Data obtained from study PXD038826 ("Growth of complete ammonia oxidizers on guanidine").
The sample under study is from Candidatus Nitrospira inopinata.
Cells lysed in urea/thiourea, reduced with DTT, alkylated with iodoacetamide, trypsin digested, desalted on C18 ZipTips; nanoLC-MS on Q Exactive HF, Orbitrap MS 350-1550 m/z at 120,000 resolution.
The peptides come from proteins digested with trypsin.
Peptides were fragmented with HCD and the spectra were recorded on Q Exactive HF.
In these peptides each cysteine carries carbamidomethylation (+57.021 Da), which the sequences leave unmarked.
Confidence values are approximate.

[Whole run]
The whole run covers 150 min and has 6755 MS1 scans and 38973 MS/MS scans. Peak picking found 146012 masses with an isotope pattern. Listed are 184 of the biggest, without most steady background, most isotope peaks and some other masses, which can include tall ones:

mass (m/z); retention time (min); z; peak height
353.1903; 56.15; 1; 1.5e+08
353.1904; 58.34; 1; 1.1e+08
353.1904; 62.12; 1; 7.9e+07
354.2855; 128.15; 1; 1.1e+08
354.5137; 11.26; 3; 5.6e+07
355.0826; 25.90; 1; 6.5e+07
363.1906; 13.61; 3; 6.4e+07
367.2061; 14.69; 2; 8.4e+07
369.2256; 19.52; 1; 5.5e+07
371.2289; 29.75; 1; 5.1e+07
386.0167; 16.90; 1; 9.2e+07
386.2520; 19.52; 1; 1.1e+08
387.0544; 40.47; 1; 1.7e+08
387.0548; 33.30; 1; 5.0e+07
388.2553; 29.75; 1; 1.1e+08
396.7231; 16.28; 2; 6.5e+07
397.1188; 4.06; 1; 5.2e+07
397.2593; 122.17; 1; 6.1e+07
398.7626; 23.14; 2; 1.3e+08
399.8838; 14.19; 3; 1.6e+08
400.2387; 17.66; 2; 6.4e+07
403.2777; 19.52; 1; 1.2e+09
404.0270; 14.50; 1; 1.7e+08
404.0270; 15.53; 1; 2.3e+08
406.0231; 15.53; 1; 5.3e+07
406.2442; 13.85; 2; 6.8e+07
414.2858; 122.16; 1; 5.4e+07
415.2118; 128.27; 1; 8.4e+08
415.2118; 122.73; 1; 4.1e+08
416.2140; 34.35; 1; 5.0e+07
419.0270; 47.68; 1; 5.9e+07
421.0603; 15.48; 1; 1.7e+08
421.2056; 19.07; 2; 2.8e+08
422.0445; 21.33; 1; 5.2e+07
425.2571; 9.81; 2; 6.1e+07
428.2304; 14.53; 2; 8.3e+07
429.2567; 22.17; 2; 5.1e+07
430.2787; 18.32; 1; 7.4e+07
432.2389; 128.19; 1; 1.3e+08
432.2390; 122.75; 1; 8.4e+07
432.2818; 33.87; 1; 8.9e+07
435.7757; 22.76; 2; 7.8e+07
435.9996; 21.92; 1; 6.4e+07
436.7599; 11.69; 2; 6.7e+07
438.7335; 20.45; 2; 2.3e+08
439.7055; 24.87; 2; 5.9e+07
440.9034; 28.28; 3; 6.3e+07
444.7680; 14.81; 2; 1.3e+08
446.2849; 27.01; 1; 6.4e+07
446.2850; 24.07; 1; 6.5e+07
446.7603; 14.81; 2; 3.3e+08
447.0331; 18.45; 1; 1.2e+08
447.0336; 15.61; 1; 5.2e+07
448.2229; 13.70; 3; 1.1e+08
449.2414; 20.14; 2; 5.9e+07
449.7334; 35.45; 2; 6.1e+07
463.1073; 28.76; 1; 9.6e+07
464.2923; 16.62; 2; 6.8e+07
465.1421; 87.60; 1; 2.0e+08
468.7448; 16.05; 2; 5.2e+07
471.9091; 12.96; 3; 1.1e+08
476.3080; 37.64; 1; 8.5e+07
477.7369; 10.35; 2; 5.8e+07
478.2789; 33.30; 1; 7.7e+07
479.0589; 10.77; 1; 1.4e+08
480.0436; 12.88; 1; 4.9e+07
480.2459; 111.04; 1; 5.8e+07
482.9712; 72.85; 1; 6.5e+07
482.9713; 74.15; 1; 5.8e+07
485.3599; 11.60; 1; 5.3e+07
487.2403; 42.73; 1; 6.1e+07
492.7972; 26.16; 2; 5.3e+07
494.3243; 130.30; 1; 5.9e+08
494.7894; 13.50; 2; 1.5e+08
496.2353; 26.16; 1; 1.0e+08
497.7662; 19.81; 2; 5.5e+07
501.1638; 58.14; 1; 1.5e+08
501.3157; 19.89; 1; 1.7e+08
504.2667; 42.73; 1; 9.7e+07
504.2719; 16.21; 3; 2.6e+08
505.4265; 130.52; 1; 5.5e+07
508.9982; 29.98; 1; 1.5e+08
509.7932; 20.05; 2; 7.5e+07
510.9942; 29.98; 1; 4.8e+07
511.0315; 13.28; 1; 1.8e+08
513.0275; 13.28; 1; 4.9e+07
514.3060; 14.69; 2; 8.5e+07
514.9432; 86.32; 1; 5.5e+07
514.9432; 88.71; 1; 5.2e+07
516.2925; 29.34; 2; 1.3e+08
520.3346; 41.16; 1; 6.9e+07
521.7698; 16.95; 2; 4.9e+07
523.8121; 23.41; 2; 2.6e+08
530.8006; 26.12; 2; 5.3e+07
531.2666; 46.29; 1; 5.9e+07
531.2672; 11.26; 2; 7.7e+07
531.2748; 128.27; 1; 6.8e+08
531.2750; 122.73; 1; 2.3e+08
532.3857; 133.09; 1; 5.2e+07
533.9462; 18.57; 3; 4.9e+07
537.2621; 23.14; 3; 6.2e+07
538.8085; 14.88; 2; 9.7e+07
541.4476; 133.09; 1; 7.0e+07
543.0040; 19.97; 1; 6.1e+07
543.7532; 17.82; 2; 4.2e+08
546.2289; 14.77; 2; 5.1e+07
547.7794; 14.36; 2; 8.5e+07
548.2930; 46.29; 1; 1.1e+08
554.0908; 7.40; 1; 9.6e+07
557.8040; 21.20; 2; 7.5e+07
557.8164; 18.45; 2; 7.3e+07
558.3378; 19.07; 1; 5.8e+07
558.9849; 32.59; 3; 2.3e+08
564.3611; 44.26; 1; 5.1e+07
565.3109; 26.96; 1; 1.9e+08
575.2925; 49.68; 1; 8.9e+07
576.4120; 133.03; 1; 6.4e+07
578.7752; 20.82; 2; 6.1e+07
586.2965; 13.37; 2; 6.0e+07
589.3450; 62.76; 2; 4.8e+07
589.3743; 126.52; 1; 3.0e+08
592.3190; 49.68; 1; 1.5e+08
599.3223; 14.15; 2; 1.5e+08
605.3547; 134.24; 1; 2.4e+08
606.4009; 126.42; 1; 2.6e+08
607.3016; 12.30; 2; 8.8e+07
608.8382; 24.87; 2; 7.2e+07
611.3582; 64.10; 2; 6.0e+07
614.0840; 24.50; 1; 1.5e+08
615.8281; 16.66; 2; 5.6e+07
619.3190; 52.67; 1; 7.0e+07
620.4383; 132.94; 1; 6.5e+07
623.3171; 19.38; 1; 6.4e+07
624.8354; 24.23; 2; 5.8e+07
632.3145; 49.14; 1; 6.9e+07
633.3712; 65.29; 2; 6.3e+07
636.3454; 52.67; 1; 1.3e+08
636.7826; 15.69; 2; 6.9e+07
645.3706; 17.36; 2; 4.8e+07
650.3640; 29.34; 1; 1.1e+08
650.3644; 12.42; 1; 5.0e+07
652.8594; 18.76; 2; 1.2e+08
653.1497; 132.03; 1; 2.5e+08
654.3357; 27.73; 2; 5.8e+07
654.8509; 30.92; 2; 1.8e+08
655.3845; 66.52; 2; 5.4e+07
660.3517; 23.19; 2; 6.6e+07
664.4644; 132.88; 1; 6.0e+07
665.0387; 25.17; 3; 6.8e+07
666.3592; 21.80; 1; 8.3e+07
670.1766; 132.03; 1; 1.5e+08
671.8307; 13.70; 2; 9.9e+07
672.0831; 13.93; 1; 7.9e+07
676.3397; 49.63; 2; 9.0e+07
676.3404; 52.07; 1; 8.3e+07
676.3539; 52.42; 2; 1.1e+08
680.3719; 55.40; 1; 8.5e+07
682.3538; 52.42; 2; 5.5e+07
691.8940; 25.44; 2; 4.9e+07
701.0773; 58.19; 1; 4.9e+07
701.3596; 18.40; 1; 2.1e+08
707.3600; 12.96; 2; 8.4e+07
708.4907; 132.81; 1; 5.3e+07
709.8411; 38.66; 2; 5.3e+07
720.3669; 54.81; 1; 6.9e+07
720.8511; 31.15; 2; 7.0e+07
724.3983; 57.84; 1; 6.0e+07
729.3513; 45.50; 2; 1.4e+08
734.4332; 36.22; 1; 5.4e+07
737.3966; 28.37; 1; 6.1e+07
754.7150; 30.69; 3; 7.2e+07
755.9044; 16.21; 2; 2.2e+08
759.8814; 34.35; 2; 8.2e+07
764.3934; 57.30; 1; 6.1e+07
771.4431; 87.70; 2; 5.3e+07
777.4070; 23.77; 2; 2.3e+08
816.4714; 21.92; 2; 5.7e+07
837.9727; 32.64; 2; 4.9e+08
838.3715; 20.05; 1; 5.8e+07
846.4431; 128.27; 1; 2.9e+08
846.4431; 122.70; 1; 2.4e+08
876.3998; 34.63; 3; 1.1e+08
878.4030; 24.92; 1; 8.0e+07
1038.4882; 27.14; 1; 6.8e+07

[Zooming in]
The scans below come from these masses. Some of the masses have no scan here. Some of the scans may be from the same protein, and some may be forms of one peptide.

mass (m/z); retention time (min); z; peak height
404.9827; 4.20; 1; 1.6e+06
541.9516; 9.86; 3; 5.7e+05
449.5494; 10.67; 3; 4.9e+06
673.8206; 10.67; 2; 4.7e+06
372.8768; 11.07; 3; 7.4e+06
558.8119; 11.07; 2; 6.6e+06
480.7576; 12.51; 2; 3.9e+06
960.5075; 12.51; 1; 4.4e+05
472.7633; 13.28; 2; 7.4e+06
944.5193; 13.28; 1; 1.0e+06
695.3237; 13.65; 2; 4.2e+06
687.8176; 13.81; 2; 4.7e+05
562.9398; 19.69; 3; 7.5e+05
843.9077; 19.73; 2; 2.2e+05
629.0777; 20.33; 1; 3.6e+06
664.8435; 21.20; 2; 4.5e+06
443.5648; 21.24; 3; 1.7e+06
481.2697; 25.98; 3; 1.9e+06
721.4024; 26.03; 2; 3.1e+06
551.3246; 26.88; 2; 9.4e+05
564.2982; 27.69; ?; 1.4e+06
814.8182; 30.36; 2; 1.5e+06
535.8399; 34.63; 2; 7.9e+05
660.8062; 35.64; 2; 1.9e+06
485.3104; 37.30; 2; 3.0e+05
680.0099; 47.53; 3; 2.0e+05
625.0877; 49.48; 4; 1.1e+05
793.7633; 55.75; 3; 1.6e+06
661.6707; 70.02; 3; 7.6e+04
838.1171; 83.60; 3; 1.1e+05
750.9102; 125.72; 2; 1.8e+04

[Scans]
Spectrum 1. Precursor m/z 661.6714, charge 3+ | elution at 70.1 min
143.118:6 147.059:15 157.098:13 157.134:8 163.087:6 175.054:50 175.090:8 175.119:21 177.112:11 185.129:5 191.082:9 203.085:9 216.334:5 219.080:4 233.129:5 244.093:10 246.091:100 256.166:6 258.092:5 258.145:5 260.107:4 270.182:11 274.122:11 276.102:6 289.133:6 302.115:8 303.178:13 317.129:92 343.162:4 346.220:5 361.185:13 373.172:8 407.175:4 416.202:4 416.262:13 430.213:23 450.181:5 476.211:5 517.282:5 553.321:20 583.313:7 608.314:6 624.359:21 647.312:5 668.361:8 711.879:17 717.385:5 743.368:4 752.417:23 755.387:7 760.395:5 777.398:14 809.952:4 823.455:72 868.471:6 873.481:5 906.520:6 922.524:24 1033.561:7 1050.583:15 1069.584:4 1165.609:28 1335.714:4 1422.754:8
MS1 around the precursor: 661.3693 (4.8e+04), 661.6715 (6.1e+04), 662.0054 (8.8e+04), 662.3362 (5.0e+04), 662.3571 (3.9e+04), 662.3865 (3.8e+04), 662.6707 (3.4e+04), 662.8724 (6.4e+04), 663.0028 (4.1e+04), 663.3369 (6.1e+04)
Proposed peptide: (carb)-MAALMSGIDQVAQAHLQR, 0.90
Fragment annotation:
175.119 → y1
303.178 → y2
416.262 → y3
553.321 → y4
624.359 → y5
752.417 → y6
823.455 → y7
922.524 → y8
1050.583 → y9
1165.609 → y10
583.313 → y10++
1335.714 → y12
668.361 → y12++
1422.754 → y13
711.879 → y13++
777.398 → y14++
175.054 → b1
246.091 → b2
317.129 → b3
430.213 → b4
1033.561 → y9-NH3
517.282 → y9-NH3++
147.059 → a1
289.133 → a3
157.134 → internal AL-CO
185.129 → internal AL
219.080 → internal MS
244.093 → internal DQ
256.166 → internal AAL
258.092 → internal MSG-H2O
258.145 → internal SGI
276.102 → internal MSG
343.162 → internal DQV
373.172 → internal SGID

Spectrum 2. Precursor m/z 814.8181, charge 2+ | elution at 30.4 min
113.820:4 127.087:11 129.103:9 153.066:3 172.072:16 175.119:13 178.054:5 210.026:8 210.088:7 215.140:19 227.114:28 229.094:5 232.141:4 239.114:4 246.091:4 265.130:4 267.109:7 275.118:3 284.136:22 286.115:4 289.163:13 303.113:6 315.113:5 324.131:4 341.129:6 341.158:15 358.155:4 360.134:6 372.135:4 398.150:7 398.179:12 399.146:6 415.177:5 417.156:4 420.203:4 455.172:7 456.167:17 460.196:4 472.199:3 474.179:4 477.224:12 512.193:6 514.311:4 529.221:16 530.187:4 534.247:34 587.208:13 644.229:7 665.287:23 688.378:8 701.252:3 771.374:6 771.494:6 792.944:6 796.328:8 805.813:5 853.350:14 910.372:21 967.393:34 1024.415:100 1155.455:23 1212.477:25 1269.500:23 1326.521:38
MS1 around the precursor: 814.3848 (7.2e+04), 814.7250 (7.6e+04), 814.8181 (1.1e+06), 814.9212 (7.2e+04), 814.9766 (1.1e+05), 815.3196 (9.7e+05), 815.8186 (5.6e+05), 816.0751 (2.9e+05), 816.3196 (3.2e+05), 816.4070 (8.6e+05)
Proposed peptide: GGGMGGGMGGGGMMGGMGGR, 0.99
Fragment annotation:
175.119 → y1
232.141 → y2
289.163 → y3
420.203 → y4
477.224 → y5
534.247 → y6
665.287 → y7
796.328 → y8
853.350 → y9
910.372 → y10
967.393 → y11
1024.415 → y12
1155.455 → y13
1212.477 → y14
1269.500 → y15
1326.521 → y16
172.072 → b3
303.113 → b4
360.134 → b5
417.156 → b6
474.179 → b7
460.196 → y5-NH3
399.146 → b6-H2O
456.167 → b7-H2O
587.208 → b8-H2O
644.229 → b9-H2O
701.252 → b10-H2O
275.118 → a4
805.813 → precursor-H2O++
229.094 → internal GGGG
246.091 → internal GGM

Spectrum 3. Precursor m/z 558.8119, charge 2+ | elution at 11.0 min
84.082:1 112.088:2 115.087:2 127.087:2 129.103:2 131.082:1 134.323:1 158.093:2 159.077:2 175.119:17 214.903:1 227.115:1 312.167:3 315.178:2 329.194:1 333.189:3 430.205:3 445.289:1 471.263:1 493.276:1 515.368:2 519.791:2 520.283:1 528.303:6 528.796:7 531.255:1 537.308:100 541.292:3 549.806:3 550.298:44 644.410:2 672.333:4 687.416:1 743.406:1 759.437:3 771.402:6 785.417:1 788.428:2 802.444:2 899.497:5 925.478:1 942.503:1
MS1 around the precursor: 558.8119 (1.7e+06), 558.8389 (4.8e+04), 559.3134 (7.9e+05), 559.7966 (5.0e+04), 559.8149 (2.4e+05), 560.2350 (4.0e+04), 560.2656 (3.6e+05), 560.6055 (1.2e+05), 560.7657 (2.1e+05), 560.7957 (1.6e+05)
Proposed peptide: ASRDEIVK(carb)R, 0.90
Fragment annotation:
175.119 → y1
445.289 → y3
687.416 → y5
802.444 → y6
159.077 → b2
315.178 → b3
430.205 → b4
672.333 → b6
771.402 → b7
942.503 → b8
158.093 → y1-NH3
329.194 → y2-NH3
785.417 → y6-NH3
471.263 → y7-NH3++
925.478 → b8-NH3
131.082 → a2
743.406 → a7
549.806 → precursor-H2O++
550.298 → precursor-NH3++
112.088 → immonium R-NH3

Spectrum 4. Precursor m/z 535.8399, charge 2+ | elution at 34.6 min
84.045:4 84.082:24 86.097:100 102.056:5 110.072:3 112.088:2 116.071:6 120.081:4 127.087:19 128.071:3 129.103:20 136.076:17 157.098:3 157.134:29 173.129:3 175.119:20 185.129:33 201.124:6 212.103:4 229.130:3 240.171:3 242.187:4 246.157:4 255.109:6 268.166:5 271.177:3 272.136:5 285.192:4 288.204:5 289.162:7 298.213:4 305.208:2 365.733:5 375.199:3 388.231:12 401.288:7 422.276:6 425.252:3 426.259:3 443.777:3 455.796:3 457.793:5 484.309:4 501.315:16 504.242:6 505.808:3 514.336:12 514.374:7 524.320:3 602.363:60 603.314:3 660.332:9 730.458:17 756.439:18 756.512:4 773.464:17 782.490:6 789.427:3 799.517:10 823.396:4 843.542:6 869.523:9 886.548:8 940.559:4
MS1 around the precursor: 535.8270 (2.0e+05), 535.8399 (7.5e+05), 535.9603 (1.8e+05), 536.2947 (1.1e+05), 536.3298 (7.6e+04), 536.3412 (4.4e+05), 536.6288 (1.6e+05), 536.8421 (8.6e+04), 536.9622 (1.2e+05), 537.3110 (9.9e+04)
Proposed peptide: LAIK(carb)TLVNR, 0.90
Fragment annotation:
175.119 → y1
289.162 → y2
388.231 → y3
501.315 → y4
602.363 → y5
773.464 → y6
886.548 → y7
443.777 → y7++
185.129 → b2
298.213 → b3
272.136 → y2-NH3
756.439 → y6-NH3
869.523 → y7-NH3
940.559 → y8-NH3
157.134 → a2
285.192 → internal IK(carb)
86.097 → immonium L/I
112.088 → immonium R-NH3

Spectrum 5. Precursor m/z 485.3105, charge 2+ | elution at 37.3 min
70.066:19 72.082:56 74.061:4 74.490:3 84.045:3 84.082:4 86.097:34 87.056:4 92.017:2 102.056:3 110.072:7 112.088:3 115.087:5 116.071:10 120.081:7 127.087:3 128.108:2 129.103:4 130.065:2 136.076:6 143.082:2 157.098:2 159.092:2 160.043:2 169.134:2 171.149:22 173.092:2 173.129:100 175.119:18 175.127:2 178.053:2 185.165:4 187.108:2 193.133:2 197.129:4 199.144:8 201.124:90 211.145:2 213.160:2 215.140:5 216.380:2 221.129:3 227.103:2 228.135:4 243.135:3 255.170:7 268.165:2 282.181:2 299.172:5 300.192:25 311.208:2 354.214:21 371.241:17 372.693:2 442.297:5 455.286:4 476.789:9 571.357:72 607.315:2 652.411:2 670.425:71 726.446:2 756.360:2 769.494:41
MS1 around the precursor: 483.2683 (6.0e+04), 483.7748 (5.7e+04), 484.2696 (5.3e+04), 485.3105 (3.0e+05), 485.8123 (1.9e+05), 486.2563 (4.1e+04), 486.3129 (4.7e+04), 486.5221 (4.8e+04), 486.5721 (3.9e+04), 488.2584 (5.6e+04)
Proposed peptide: SLVVSLPVR, 0.98
Fragment annotation:
175.119 → y1
371.241 → y3
571.357 → y5
670.425 → y6
769.494 → y7
201.124 → b2
300.192 → b3
354.214 → y3-NH3
652.411 → y6-H2O
282.181 → b3-H2O
173.129 → a2
169.134 → internal PV-CO
171.149 → internal VV-CO
185.165 → internal LV-CO
187.108 → internal VS
197.129 → internal PV
199.144 → internal VV
211.145 → internal LP
213.160 → internal LV
70.066 → immonium P
72.082 → immonium V
86.097 → immonium L/I
112.088 → immonium R-NH3

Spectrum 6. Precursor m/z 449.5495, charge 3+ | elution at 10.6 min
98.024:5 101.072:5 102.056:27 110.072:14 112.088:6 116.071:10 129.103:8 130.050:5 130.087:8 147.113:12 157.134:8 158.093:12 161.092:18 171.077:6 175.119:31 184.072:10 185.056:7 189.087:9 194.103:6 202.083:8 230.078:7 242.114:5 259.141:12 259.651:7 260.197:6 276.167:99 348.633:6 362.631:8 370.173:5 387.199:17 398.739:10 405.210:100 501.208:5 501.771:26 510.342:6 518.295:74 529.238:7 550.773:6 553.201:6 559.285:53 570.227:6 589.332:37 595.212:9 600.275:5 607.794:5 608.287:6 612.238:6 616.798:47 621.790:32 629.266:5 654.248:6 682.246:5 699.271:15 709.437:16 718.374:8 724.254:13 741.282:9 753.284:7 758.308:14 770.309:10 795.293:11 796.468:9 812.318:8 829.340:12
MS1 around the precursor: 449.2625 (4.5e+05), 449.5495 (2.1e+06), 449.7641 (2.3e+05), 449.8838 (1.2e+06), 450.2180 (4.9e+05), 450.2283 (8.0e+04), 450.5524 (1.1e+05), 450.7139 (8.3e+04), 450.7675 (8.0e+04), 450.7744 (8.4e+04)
Proposed peptide: NDDRQEAIETR, 0.99
Fragment annotation:
175.119 → y1
276.167 → y2
405.210 → y3
518.295 → y4
259.651 → y4++
589.332 → y5
718.374 → y6
501.771 → y8++
559.285 → y9++
616.798 → y10++
230.078 → b2
501.208 → b4
629.266 → b5
758.308 → b6
829.340 → b7
158.093 → y1-NH3
259.141 → y2-NH3
387.199 → y3-H2O
194.103 → y3-H2O++
550.773 → y9-NH3++
607.794 → y10-H2O++
608.287 → y10-NH3++
612.238 → b5-NH3
741.282 → b6-NH3
812.318 → b7-NH3
202.083 → a2
529.238 → internal DRQE
101.072 → immonium Q
102.056 → immonium E
112.088 → immonium R-NH3

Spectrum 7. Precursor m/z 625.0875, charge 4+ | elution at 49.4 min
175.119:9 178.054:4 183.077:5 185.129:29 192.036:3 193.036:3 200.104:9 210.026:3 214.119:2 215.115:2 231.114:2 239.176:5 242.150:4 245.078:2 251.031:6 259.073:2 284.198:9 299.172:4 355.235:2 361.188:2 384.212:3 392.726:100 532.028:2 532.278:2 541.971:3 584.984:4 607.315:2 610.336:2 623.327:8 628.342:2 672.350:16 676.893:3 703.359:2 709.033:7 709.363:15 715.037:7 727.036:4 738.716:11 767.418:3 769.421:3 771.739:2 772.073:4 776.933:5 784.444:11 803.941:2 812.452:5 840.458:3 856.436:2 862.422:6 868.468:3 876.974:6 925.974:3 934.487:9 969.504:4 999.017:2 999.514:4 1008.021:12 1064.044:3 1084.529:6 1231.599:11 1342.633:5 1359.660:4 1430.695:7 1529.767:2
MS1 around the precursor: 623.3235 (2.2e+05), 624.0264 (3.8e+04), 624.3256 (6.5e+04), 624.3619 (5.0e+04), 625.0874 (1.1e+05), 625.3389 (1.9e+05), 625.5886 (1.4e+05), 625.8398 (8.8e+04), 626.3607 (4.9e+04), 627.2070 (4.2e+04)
Proposed peptide: LAVAQFDEAAEALRLDPNLRER, 0.99
Fragment annotation:
175.119 → y1
784.444 → y6
392.726 → y6++
676.893 → y11++
776.933 → y13++
812.452 → y14++
541.971 → y14+++
876.974 → y15++
584.984 → y15+++
934.487 → y16++
623.327 → y16+++
1008.021 → y17++
672.350 → y17+++
715.037 → y18+++
738.716 → y19+++
771.739 → y20+++
185.129 → b2
284.198 → b3
355.235 → b4
767.418 → y6-NH3
384.212 → y6-NH3++
803.941 → y14-NH3++
868.468 → y15-NH3++
925.974 → y16-NH3++
999.017 → y17-H2O++
999.514 → y17-NH3++
200.104 → internal AQ
242.150 → internal AVA
245.078 → internal DE
299.172 → internal VAQ
610.336 → internal PNLRE
772.073 → y20+++ isotope

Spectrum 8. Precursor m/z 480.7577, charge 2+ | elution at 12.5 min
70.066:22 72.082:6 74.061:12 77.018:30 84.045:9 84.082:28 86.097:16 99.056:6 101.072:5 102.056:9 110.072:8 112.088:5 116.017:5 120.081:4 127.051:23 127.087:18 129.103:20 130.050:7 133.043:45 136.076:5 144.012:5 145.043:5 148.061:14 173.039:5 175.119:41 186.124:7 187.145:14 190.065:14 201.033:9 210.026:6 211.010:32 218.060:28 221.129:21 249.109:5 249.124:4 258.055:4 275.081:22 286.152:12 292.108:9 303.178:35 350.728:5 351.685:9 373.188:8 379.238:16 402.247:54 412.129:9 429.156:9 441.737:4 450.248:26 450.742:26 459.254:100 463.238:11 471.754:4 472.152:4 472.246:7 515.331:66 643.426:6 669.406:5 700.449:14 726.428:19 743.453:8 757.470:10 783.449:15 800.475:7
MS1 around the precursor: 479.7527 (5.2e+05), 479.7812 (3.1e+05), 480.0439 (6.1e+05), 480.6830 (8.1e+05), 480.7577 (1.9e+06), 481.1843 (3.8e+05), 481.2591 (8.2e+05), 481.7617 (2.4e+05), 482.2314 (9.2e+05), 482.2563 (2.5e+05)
Proposed peptide: CGGK(carb)LVQR, 0.85; alternatively something else, 0.15
Fragment annotation:
175.119 → y1
303.178 → y2
402.247 → y3
515.331 → y4
743.453 → y6
800.475 → y7
218.060 → b2
275.081 → b3
286.152 → y2-NH3
669.406 → y5-NH3
726.428 → y6-NH3
783.449 → y7-NH3
429.156 → b4-NH3
133.043 → a1
190.065 → a2
471.754 → precursor-H2O++
472.246 → precursor-NH3++
72.082 → immonium V
84.045 → immonium Q-NH3
86.097 → immonium L/I
101.072 → immonium Q
112.088 → immonium R-NH3

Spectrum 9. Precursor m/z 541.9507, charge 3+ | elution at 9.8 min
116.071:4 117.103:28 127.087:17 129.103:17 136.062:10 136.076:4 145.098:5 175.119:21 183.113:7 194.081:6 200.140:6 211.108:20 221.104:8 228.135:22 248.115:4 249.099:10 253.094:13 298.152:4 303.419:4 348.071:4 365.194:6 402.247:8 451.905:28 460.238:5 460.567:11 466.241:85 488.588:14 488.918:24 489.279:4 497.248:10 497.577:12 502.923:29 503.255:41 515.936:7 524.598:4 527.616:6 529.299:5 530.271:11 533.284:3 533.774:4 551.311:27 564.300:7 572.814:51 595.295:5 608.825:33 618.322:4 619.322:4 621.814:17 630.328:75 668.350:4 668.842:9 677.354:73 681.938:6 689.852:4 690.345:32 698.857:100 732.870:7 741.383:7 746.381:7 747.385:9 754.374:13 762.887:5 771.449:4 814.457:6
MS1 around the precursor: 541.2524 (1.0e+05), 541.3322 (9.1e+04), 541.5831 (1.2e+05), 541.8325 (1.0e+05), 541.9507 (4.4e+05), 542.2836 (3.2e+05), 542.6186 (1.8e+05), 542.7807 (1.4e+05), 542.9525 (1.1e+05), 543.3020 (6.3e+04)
Proposed peptide: VQHDSSRGPSK(carb)GGIR, 0.75; alternatively something else, 0.25
Fragment annotation:
175.119 → y1
402.247 → y4
814.457 → y8
529.299 → y10++
572.814 → y11++
630.328 → y12++
698.857 → y13++
466.241 → y13+++
762.887 → y14++
228.135 → b2
365.194 → b3
564.300 → y11-NH3++
621.814 → y12-NH3++
689.852 → y13-H2O++
690.345 → y13-NH3++
754.374 → y14-NH3++
211.108 → b2-NH3
200.140 → a2

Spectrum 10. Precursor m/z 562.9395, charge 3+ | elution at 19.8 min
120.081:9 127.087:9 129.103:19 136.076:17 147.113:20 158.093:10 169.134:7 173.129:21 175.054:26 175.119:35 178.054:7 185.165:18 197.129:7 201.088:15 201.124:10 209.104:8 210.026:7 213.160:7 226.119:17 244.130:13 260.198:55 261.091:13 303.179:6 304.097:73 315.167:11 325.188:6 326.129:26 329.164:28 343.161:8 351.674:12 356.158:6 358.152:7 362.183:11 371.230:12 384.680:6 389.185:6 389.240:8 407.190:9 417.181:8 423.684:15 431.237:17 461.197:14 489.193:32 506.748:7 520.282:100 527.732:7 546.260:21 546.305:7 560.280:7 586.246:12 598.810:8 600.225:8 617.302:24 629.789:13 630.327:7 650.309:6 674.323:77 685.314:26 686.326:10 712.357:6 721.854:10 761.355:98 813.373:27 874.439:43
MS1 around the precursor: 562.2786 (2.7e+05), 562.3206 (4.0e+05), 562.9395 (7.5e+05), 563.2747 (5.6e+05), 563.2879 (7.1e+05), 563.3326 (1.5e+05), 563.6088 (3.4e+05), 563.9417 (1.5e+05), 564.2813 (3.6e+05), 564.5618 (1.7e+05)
Proposed peptide: MGHYPVQLSGGEQQR, 0.99
Fragment annotation:
175.119 → y1
303.179 → y2
431.237 → y3
560.280 → y4
617.302 → y5
674.323 → y6
761.355 → y7
874.439 → y8
326.129 → b3
489.193 → b4
586.246 → b5
685.314 → b6
343.161 → b6++
813.373 → b7
407.190 → b7++
158.093 → y1-NH3
461.197 → a4
315.167 → internal LSGG
325.188 → internal PVQ
358.152 → internal GHY
136.076 → immonium Y

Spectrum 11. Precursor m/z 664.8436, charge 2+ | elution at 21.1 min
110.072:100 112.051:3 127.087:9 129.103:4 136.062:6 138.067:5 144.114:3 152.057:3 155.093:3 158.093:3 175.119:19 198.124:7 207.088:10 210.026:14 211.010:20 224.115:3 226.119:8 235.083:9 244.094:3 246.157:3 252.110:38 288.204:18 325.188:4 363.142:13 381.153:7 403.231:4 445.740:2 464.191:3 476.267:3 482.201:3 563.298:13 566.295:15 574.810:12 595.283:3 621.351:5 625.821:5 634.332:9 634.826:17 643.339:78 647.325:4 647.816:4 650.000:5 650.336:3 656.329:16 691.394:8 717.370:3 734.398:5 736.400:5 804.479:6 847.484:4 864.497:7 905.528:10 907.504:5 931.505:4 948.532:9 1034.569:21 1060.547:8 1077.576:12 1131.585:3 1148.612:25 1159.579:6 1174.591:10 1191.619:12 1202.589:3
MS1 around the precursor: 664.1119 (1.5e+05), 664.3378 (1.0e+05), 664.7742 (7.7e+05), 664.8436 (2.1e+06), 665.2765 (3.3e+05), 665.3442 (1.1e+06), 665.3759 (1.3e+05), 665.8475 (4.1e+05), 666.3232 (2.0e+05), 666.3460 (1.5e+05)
Proposed peptide: HNETLK(carb)SMVAR, 0.90
Fragment annotation:
175.119 → y1
246.157 → y2
476.267 → y4
563.298 → y5
734.398 → y6
847.484 → y7
948.532 → y8
1077.576 → y9
1191.619 → y10
252.110 → b2
381.153 → b3
482.201 → b4
595.283 → b5
158.093 → y1-NH3
717.370 → y6-NH3
931.505 → y8-NH3
1060.547 → y9-NH3
1174.591 → y10-NH3
235.083 → b2-NH3
363.142 → b3-H2O
464.191 → b4-H2O
224.115 → a2
656.329 → precursor-NH3++
244.094 → internal NE
110.072 → immonium H

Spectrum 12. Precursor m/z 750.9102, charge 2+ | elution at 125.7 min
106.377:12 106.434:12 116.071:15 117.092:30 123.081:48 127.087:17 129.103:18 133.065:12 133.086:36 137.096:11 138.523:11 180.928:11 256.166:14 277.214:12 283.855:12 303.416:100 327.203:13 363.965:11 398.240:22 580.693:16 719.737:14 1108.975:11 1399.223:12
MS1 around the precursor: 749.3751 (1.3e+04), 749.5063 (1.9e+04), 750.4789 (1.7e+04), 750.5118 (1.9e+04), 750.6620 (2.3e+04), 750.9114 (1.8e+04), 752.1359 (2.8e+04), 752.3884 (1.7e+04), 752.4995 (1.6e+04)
Proposed peptide: no peptide assigned

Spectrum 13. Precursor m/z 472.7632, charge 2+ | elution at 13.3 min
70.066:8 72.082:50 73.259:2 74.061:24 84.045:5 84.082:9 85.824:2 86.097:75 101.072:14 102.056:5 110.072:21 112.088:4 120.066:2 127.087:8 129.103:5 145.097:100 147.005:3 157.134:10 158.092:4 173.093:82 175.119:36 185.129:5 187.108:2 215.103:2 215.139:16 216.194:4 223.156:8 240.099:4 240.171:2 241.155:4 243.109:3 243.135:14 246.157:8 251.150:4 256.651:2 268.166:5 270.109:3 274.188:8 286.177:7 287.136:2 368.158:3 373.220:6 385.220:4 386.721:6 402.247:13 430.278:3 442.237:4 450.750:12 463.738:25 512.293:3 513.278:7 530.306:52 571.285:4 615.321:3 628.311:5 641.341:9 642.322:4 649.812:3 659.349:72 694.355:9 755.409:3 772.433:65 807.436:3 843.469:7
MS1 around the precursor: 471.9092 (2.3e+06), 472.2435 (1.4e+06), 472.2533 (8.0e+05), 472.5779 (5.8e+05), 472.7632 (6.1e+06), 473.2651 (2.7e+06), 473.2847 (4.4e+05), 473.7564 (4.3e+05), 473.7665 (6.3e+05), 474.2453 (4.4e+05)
Proposed peptide: TALEQQVR, 0.99
Fragment annotation:
175.119 → y1
274.188 → y2
402.247 → y3
530.306 → y4
659.349 → y5
772.433 → y6
386.721 → y6++
843.469 → y7
173.093 → b2
286.177 → b3
158.092 → y1-NH3
385.220 → y3-NH3
512.293 → y4-H2O
513.278 → y4-NH3
641.341 → y5-H2O
642.322 → y5-NH3
755.409 → y6-NH3
268.166 → b3-H2O
74.061 → a1
145.097 → a2
157.134 → internal AL-CO
185.129 → internal AL
215.139 → internal LE-CO
243.135 → internal LE
72.082 → immonium V
84.045 → immonium E-H2O
86.097 → immonium L/I
101.072 → immonium Q
102.056 → immonium E
112.088 → immonium R-NH3

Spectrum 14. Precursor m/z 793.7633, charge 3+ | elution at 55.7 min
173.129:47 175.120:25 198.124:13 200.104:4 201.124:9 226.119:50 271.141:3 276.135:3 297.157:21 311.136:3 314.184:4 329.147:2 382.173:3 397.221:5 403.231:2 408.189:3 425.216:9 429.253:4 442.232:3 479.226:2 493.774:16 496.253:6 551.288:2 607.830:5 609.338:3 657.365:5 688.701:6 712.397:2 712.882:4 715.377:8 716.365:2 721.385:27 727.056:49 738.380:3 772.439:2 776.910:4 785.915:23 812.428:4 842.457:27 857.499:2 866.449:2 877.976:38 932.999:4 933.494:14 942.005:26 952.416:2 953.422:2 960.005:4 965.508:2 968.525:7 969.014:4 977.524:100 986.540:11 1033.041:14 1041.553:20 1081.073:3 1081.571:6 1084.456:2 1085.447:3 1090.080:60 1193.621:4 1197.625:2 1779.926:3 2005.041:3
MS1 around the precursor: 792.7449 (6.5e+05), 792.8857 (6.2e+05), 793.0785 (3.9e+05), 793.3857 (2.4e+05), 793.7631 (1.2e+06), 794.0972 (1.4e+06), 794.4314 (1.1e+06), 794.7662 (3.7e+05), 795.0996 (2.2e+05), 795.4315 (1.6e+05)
Proposed peptide: TVPQAQALEQVLDEQGIRLDR, 0.99
Fragment annotation:
175.120 → y1
403.231 → y3
857.499 → y7
429.253 → y7++
986.540 → y8
493.774 → y8++
551.288 → y9++
607.830 → y10++
657.365 → y11++
785.915 → y13++
842.457 → y14++
877.976 → y15++
942.005 → y16++
977.524 → y17++
1041.553 → y18++
1090.080 → y19++
727.056 → y19+++
201.124 → b2
968.525 → y8-H2O
1197.625 → y10-NH3
712.882 → y12-NH3++
776.910 → y13-H2O++
932.999 → y16-H2O++
933.494 → y16-NH3++
969.014 → y17-NH3++
1033.041 → y18-NH3++
1081.073 → y19-H2O++
1081.571 → y19-NH3++
173.129 → a2
198.124 → internal PQ-CO
200.104 → internal QA
226.119 → internal PQ
271.141 → internal AQA
297.157 → internal PQA
425.216 → internal PQAQ
442.232 → internal QALE
496.253 → internal PQAQA
609.338 → internal PQAQAL

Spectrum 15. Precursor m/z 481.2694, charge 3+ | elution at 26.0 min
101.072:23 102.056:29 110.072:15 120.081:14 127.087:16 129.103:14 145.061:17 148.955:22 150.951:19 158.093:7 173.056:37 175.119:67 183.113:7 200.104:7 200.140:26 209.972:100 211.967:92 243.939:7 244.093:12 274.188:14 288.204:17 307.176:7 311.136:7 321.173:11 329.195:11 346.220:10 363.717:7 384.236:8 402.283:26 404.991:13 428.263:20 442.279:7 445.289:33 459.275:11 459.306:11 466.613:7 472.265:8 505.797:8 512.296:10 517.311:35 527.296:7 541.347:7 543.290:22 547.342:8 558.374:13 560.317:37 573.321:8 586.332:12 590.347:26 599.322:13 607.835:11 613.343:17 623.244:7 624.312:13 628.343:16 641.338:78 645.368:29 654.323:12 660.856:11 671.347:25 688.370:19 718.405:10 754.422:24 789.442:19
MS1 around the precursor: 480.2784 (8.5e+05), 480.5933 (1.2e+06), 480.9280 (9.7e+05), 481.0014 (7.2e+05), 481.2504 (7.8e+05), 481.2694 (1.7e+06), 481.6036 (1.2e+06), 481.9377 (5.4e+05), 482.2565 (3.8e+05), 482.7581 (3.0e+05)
Proposed peptide: NLRQELQDVK(carb)R, 0.90
Fragment annotation:
175.119 → y1
346.220 → y2
445.289 → y3
560.317 → y4
688.370 → y5
607.835 → y9++
384.236 → b3
512.296 → b4
641.338 → b5
321.173 → b5++
754.422 → b6
158.093 → y1-NH3
329.195 → y2-NH3
428.263 → y3-NH3
543.290 → y4-NH3
671.347 → y5-NH3
599.322 → y9-NH3++
624.312 → b5-NH3
200.140 → a2
613.343 → a5
527.296 → internal LRQE
101.072 → immonium Q
102.056 → immonium E

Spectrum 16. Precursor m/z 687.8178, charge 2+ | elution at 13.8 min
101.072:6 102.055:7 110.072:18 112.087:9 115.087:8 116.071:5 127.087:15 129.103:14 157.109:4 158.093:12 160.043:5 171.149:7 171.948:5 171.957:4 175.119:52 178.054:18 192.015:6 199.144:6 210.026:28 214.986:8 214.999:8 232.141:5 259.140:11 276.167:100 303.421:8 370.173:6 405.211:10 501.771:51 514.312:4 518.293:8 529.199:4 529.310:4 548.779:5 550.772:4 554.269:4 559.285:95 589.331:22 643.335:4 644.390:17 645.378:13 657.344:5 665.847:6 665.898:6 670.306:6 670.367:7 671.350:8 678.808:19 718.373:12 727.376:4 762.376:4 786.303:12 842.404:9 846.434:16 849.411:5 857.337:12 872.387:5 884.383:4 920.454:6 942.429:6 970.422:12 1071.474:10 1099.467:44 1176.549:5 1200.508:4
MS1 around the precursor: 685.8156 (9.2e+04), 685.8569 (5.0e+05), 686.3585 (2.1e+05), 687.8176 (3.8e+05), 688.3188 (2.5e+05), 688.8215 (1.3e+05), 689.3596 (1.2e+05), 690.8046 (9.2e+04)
Relative to scan 6, this peptide measures about 27.99 Da heavier. The peaks in common include scan 6's y1, y2, y3, y4, y5, y6, y8++ and y9++. Moved by the same mass: that scan's b4 to 529.199, b6 to 786.303, b7 to 857.337.
Proposed peptide: (fo)-NDDRQEAIETR, 0.80; alternatively something else, 0.20
Fragment annotation:
175.119 → y1
276.167 → y2
405.211 → y3
518.293 → y4
589.331 → y5
718.373 → y6
846.434 → y7
501.771 → y8++
559.285 → y9++
529.199 → b4
786.303 → b6
857.337 → b7
970.422 → b8
1099.467 → b9
1200.508 → b10
157.109 → y1-H2O
158.093 → y1-NH3
259.140 → y2-NH3
550.772 → y9-NH3++
942.429 → a8
1071.474 → a9
678.808 → precursor-H2O++
101.072 → immonium Q
102.055 → immonium E
112.087 → immonium R-NH3

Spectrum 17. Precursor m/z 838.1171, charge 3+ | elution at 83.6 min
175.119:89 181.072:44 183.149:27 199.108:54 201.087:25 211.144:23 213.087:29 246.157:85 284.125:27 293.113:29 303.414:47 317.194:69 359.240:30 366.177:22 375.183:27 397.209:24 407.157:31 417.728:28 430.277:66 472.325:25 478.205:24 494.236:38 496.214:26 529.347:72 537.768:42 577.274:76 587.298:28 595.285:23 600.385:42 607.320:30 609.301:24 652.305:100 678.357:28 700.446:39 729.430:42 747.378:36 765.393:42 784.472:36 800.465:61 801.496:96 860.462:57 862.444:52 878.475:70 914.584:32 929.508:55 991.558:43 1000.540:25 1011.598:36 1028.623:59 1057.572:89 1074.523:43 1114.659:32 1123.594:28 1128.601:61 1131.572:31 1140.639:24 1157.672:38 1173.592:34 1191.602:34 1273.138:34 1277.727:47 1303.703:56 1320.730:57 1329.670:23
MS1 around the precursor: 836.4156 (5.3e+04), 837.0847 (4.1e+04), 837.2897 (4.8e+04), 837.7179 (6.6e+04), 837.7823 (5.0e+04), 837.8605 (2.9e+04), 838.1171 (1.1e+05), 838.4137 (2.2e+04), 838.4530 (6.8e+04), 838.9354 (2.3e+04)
Proposed peptide: SHLDSVGPIETVYENLTKVLAAR, 0.75; alternatively something else, 0.25
Fragment annotation:
175.119 → y1
246.157 → y2
317.194 → y3
430.277 → y4
529.347 → y5
1114.659 → y10
1277.727 → y11

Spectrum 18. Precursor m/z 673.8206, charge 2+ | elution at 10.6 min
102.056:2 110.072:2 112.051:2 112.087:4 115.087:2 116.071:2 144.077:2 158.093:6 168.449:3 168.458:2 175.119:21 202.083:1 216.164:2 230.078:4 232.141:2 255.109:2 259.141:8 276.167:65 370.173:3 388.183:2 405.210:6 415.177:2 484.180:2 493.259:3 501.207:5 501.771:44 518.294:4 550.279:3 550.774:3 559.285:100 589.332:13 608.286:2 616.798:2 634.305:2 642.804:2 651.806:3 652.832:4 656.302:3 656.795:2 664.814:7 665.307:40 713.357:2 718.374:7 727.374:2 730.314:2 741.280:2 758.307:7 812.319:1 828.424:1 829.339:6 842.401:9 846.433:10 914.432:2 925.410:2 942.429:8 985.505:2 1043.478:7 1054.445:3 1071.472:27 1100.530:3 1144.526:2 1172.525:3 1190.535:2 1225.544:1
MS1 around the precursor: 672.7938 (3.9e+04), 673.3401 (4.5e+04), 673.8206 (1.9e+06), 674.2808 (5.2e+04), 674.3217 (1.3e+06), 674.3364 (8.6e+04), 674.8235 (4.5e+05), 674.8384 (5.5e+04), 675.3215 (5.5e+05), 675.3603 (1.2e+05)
The same neutral mass as scan 6, in a different charge state and at about the same time. The peaks in common include scan 6's y2, y3, y4, y5, y6, y8++, y9++ and y10++.
Proposed peptide: NDDRQEAIETR, 0.99
Fragment annotation:
175.119 → y1
276.167 → y2
405.210 → y3
518.294 → y4
589.332 → y5
718.374 → y6
846.433 → y7
501.771 → y8++
559.285 → y9++
616.798 → y10++
230.078 → b2
501.207 → b4
758.307 → b6
829.339 → b7
415.177 → b7++
942.429 → b8
1071.472 → b9
1172.525 → b10
158.093 → y1-NH3
259.141 → y2-NH3
388.183 → y3-NH3
828.424 → y7-H2O
985.505 → y8-NH3
493.259 → y8-NH3++
1100.530 → y9-NH3
550.279 → y9-H2O++
550.774 → y9-NH3++
608.286 → y10-NH3++
484.180 → b4-NH3
741.280 → b6-NH3
812.319 → b7-NH3
925.410 → b8-NH3
1054.445 → b9-NH3
202.083 → a2
730.314 → a6
914.432 → a8
1043.478 → a9
1144.526 → a10
664.814 → precursor-H2O++
665.307 → precursor-NH3++
102.056 → immonium E
112.087 → immonium R-NH3

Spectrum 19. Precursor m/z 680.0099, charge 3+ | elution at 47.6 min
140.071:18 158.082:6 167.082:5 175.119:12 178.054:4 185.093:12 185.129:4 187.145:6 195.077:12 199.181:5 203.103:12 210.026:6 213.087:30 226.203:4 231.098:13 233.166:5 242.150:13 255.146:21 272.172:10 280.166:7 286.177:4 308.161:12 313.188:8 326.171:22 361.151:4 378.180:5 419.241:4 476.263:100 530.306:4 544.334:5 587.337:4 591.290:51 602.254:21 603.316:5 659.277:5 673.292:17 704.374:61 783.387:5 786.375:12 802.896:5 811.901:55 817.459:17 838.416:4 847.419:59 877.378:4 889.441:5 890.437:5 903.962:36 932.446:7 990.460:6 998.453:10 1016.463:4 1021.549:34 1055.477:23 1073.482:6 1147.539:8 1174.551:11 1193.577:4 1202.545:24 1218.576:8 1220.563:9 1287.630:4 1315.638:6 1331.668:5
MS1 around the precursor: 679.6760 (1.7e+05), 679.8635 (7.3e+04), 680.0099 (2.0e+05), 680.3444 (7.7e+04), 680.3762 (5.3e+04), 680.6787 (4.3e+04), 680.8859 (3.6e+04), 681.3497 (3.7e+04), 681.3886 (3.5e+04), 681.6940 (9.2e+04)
Proposed peptide: ETLAGSREGN(deam)GFILDGFPR as its M+1 isotope, 0.90
Fragment annotation:
175.119 → y1
272.172 → y2
419.241 → y3
476.263 → y4
591.290 → y5
704.374 → y6
817.459 → y7
1021.549 → y9
783.387 → y14++
811.901 → y15++
847.419 → y16++
903.962 → y17++
231.098 → b2
1016.463 → b10
1073.482 → b11
1220.563 → b12
255.146 → y2-NH3
802.896 → y15-H2O++
838.416 → y16-H2O++
213.087 → b2-H2O
326.171 → b3-H2O
998.453 → b10-H2O
1055.477 → b11-H2O
1202.545 → b12-H2O
1315.638 → b13-H2O
203.103 → a2
185.129 → internal LA
242.150 → internal LAG
286.177 → internal TLA

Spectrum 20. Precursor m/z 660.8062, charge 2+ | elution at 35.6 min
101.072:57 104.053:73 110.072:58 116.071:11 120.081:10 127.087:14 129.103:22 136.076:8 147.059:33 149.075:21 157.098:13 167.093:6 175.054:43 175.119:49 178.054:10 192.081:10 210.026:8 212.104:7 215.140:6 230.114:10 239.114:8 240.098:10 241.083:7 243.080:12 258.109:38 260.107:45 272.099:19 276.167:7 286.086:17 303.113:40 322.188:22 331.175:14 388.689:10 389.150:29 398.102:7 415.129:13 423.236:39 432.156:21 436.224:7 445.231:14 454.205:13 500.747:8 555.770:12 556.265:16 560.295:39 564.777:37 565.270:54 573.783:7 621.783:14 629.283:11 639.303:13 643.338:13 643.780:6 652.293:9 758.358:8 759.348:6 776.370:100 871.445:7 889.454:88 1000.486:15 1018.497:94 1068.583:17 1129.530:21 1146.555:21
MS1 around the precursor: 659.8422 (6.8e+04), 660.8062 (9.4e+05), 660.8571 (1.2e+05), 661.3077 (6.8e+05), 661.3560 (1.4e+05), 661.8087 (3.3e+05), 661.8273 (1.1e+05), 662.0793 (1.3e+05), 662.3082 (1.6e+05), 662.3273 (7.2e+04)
Proposed peptide: (carb)-MQELDTHTFR, 0.90
Fragment annotation:
175.119 → y1
322.188 → y2
423.236 → y3
560.295 → y4
331.175 → y5++
776.370 → y6
388.689 → y6++
889.454 → y7
445.231 → y7++
1018.497 → y8
1146.555 → y9
573.783 → y9++
175.054 → b1
303.113 → b2
432.156 → b3
643.338 → y5-H2O
758.358 → y6-H2O
759.348 → y6-NH3
871.445 → y7-H2O
436.224 → y7-H2O++
1000.486 → y8-H2O
500.747 → y8-H2O++
1129.530 → y9-NH3
564.777 → y9-H2O++
565.270 → y9-NH3++
286.086 → b2-NH3
415.129 → b3-NH3
147.059 → a1
652.293 → precursor-NH3++
230.114 → internal QE-CO
239.114 → internal TH
240.098 → internal QE-H2O
258.109 → internal QE
101.072 → immonium Q
104.053 → immonium M
110.072 → immonium H
120.081 → immonium F

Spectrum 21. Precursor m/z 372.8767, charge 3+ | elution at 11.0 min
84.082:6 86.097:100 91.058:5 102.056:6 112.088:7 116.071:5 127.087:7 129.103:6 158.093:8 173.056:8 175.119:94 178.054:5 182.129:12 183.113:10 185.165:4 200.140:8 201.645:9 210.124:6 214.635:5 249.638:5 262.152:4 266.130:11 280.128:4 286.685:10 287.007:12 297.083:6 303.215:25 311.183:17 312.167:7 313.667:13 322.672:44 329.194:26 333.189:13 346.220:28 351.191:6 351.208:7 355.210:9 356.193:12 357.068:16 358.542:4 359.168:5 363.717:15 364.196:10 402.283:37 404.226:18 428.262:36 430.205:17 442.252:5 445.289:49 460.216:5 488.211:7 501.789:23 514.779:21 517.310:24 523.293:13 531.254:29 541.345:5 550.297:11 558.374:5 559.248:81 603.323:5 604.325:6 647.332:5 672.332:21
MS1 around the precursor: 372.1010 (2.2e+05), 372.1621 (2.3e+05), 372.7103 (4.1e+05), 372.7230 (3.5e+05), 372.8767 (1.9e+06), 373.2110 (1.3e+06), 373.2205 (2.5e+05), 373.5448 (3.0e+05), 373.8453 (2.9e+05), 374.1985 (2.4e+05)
Same neutral mass as scan 3, in a different charge state and at about the same time. Shared peaks include scan 3's b4, b6, y1 and y3.
Proposed peptide: ASRDEIVK(carb)R, 0.90
Fragment annotation:
175.119 → y1
346.220 → y2
445.289 → y3
558.374 → y4
523.293 → y8++
158.093 → b3++
430.205 → b4
559.248 → b5
280.128 → b5++
672.332 → b6
329.194 → y2-NH3
428.262 → y3-NH3
214.635 → y3-NH3++
541.345 → y4-NH3
514.779 → y8-NH3++
531.254 → a5
359.168 → internal SRD
488.211 → internal SRDE
86.097 → immonium L/I
102.056 → immonium E
112.088 → immonium R-NH3

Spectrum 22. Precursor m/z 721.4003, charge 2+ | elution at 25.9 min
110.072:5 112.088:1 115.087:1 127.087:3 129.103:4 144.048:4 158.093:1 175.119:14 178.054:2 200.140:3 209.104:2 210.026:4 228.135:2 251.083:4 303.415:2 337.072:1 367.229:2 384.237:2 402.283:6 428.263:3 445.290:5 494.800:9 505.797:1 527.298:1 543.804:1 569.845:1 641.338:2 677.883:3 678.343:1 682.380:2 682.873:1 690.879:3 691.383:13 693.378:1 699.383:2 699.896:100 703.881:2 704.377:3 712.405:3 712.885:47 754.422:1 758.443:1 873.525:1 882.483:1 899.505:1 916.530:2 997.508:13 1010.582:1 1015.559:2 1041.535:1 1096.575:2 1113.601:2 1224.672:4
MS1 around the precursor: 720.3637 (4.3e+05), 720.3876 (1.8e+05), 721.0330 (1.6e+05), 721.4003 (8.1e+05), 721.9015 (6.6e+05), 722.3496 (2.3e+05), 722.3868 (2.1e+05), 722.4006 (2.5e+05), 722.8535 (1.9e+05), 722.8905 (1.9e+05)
Same neutral mass as scan 15, at another charge and at about the same time. Recurring here: that scan's b3, b5, b6, y1 and y3.
Proposed peptide: NLRQELQDVK(carb)R, 0.90
Fragment annotation:
175.119 → y1
445.290 → y3
228.135 → b2
384.237 → b3
641.338 → b5
754.422 → b6
882.483 → b7
997.508 → b8
1096.575 → b9
158.093 → y1-NH3
428.263 → y3-NH3
1041.535 → y8-NH3
200.140 → a2
712.885 → precursor-NH3++
527.298 → internal LRQE
112.088 → immonium R-NH3

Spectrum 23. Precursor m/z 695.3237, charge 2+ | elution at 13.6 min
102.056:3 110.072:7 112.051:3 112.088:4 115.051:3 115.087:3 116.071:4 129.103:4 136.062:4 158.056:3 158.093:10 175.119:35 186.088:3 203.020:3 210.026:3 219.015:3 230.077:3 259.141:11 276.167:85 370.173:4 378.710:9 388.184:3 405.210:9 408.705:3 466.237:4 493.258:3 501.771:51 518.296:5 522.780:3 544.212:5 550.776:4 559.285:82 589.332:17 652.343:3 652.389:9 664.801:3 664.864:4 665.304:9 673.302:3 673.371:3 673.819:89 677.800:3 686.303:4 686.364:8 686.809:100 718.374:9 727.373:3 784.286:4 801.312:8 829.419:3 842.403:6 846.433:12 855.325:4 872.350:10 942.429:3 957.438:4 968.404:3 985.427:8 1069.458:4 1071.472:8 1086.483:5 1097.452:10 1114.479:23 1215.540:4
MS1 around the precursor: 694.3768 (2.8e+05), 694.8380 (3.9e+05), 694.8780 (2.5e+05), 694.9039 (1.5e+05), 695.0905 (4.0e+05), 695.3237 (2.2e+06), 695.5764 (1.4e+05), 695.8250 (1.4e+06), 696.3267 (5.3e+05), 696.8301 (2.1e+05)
Against scan 6, the neutral mass is about 43.01 Da heavier. The peaks in common include that scan's y1, y2, y3, y4, y5, y6, y8++ and y9++. Moved by the same mass: scan 6's b4 to 544.212, b6 to 801.312, b7 to 872.350.
Proposed peptide: (carb)-NDDRQEAIETR, 0.90
Fragment annotation:
175.119 → y1
276.167 → y2
405.210 → y3
518.296 → y4
589.332 → y5
718.374 → y6
846.433 → y7
501.771 → y8++
559.285 → y9++
158.056 → b1
544.212 → b4
801.312 → b6
872.350 → b7
985.427 → b8
1114.479 → b9
158.093 → y1-NH3
259.141 → y2-NH3
388.184 → y3-NH3
493.258 → y8-NH3++
550.776 → y9-NH3++
784.286 → b6-NH3
855.325 → b7-NH3
968.404 → b8-NH3
1097.452 → b9-NH3
957.438 → a8
1086.483 → a9
686.809 → precursor-NH3++
102.056 → immonium E
112.088 → immonium R-NH3

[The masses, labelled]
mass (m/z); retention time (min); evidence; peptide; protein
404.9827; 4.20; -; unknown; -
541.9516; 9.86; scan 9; VQHDSSRGPSK(carb)GGIR (uncertain); gdhA, if the peptide is right
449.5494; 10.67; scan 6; NDDRQEAIETR; adk
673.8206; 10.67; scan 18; NDDRQEAIETR; adk
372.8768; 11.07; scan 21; ASRDEIVK(carb)R; adk
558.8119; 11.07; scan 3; ASRDEIVK(carb)R; adk
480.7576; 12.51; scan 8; CGGK(carb)LVQR; adk
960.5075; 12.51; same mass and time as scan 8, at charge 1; CGGK(carb)LVQR; adk
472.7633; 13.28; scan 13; TALEQQVR; Uncharacterized protein (A0A0S4KS97)
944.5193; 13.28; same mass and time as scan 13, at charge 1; TALEQQVR; Uncharacterized protein (A0A0S4KS97)
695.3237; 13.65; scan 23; (carb)-NDDRQEAIETR; adk
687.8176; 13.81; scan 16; (fo)-NDDRQEAIETR (uncertain); adk, if the peptide is right
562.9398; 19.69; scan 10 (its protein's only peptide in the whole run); MGHYPVQLSGGEQQR; ybbA (rests on one peptide)
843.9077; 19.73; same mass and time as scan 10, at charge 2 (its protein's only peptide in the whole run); MGHYPVQLSGGEQQR; ybbA (rests on one peptide)
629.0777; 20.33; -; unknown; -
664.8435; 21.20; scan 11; HNETLK(carb)SMVAR; Uncharacterized protein (A0A0S4KS97)
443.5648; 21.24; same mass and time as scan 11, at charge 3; HNETLK(carb)SMVAR; Uncharacterized protein (A0A0S4KS97)
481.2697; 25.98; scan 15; NLRQELQDVK(carb)R; Uncharacterized protein (A0A0S4KS97)
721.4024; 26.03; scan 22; NLRQELQDVK(carb)R; Uncharacterized protein (A0A0S4KS97)
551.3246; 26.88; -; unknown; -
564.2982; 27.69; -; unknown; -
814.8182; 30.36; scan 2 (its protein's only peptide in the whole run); GGGMGGGMGGGGMMGGMGGR; Periplasmic heavy metal sensor (A0A0S4KVF5) (rests on one peptide)
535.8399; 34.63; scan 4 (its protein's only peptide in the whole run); LAIK(carb)TLVNR; Lipoprotein (A0A0S4KQW9) (rests on one peptide)
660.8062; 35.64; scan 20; (carb)-MQELDTHTFR; gdhA
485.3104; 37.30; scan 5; SLVVSLPVR; gdhA
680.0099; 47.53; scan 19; ETLAGSREGN(deam)GFILDGFPR as its M+1 isotope; adk
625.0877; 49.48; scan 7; LAVAQFDEAAEALRLDPNLRER; gdhA
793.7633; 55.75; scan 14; TVPQAQALEQVLDEQGIRLDR; adk
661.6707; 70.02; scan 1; (carb)-MAALMSGIDQVAQAHLQR; gdhA
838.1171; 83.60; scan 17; SHLDSVGPIETVYENLTKVLAAR (uncertain); adk, if the peptide is right
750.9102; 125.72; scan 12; unknown; -

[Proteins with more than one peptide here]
- Scans 1, 5, 7 and 20: 4 peptides of Glutamate dehydrogenase (gdhA, A0A0S4KV11, Candidatus Nitrospira). These scans cover residues 1-32, 39-47 and 397-414 of its 418 residues. Scan 9 may belong here too.
- Scans 3, 6, 8, 14, 18, 19, 21 and 23: 5 peptides of Adenylate kinase (adk, A0A0S4KQT4, Candidatus Nitrospira). These scans cover residues 70-109, 115-123 and 153-171 of its 218 residues. Scans 16 and 17 may belong here too.
- Scans 11, 13, 15 and 22: 3 peptides of Uncharacterized protein (NITINOP_1929, A0A0S4KS97, Candidatus Nitrospira). These scans cover residues 47-54 and 108-129 of its 221 residues.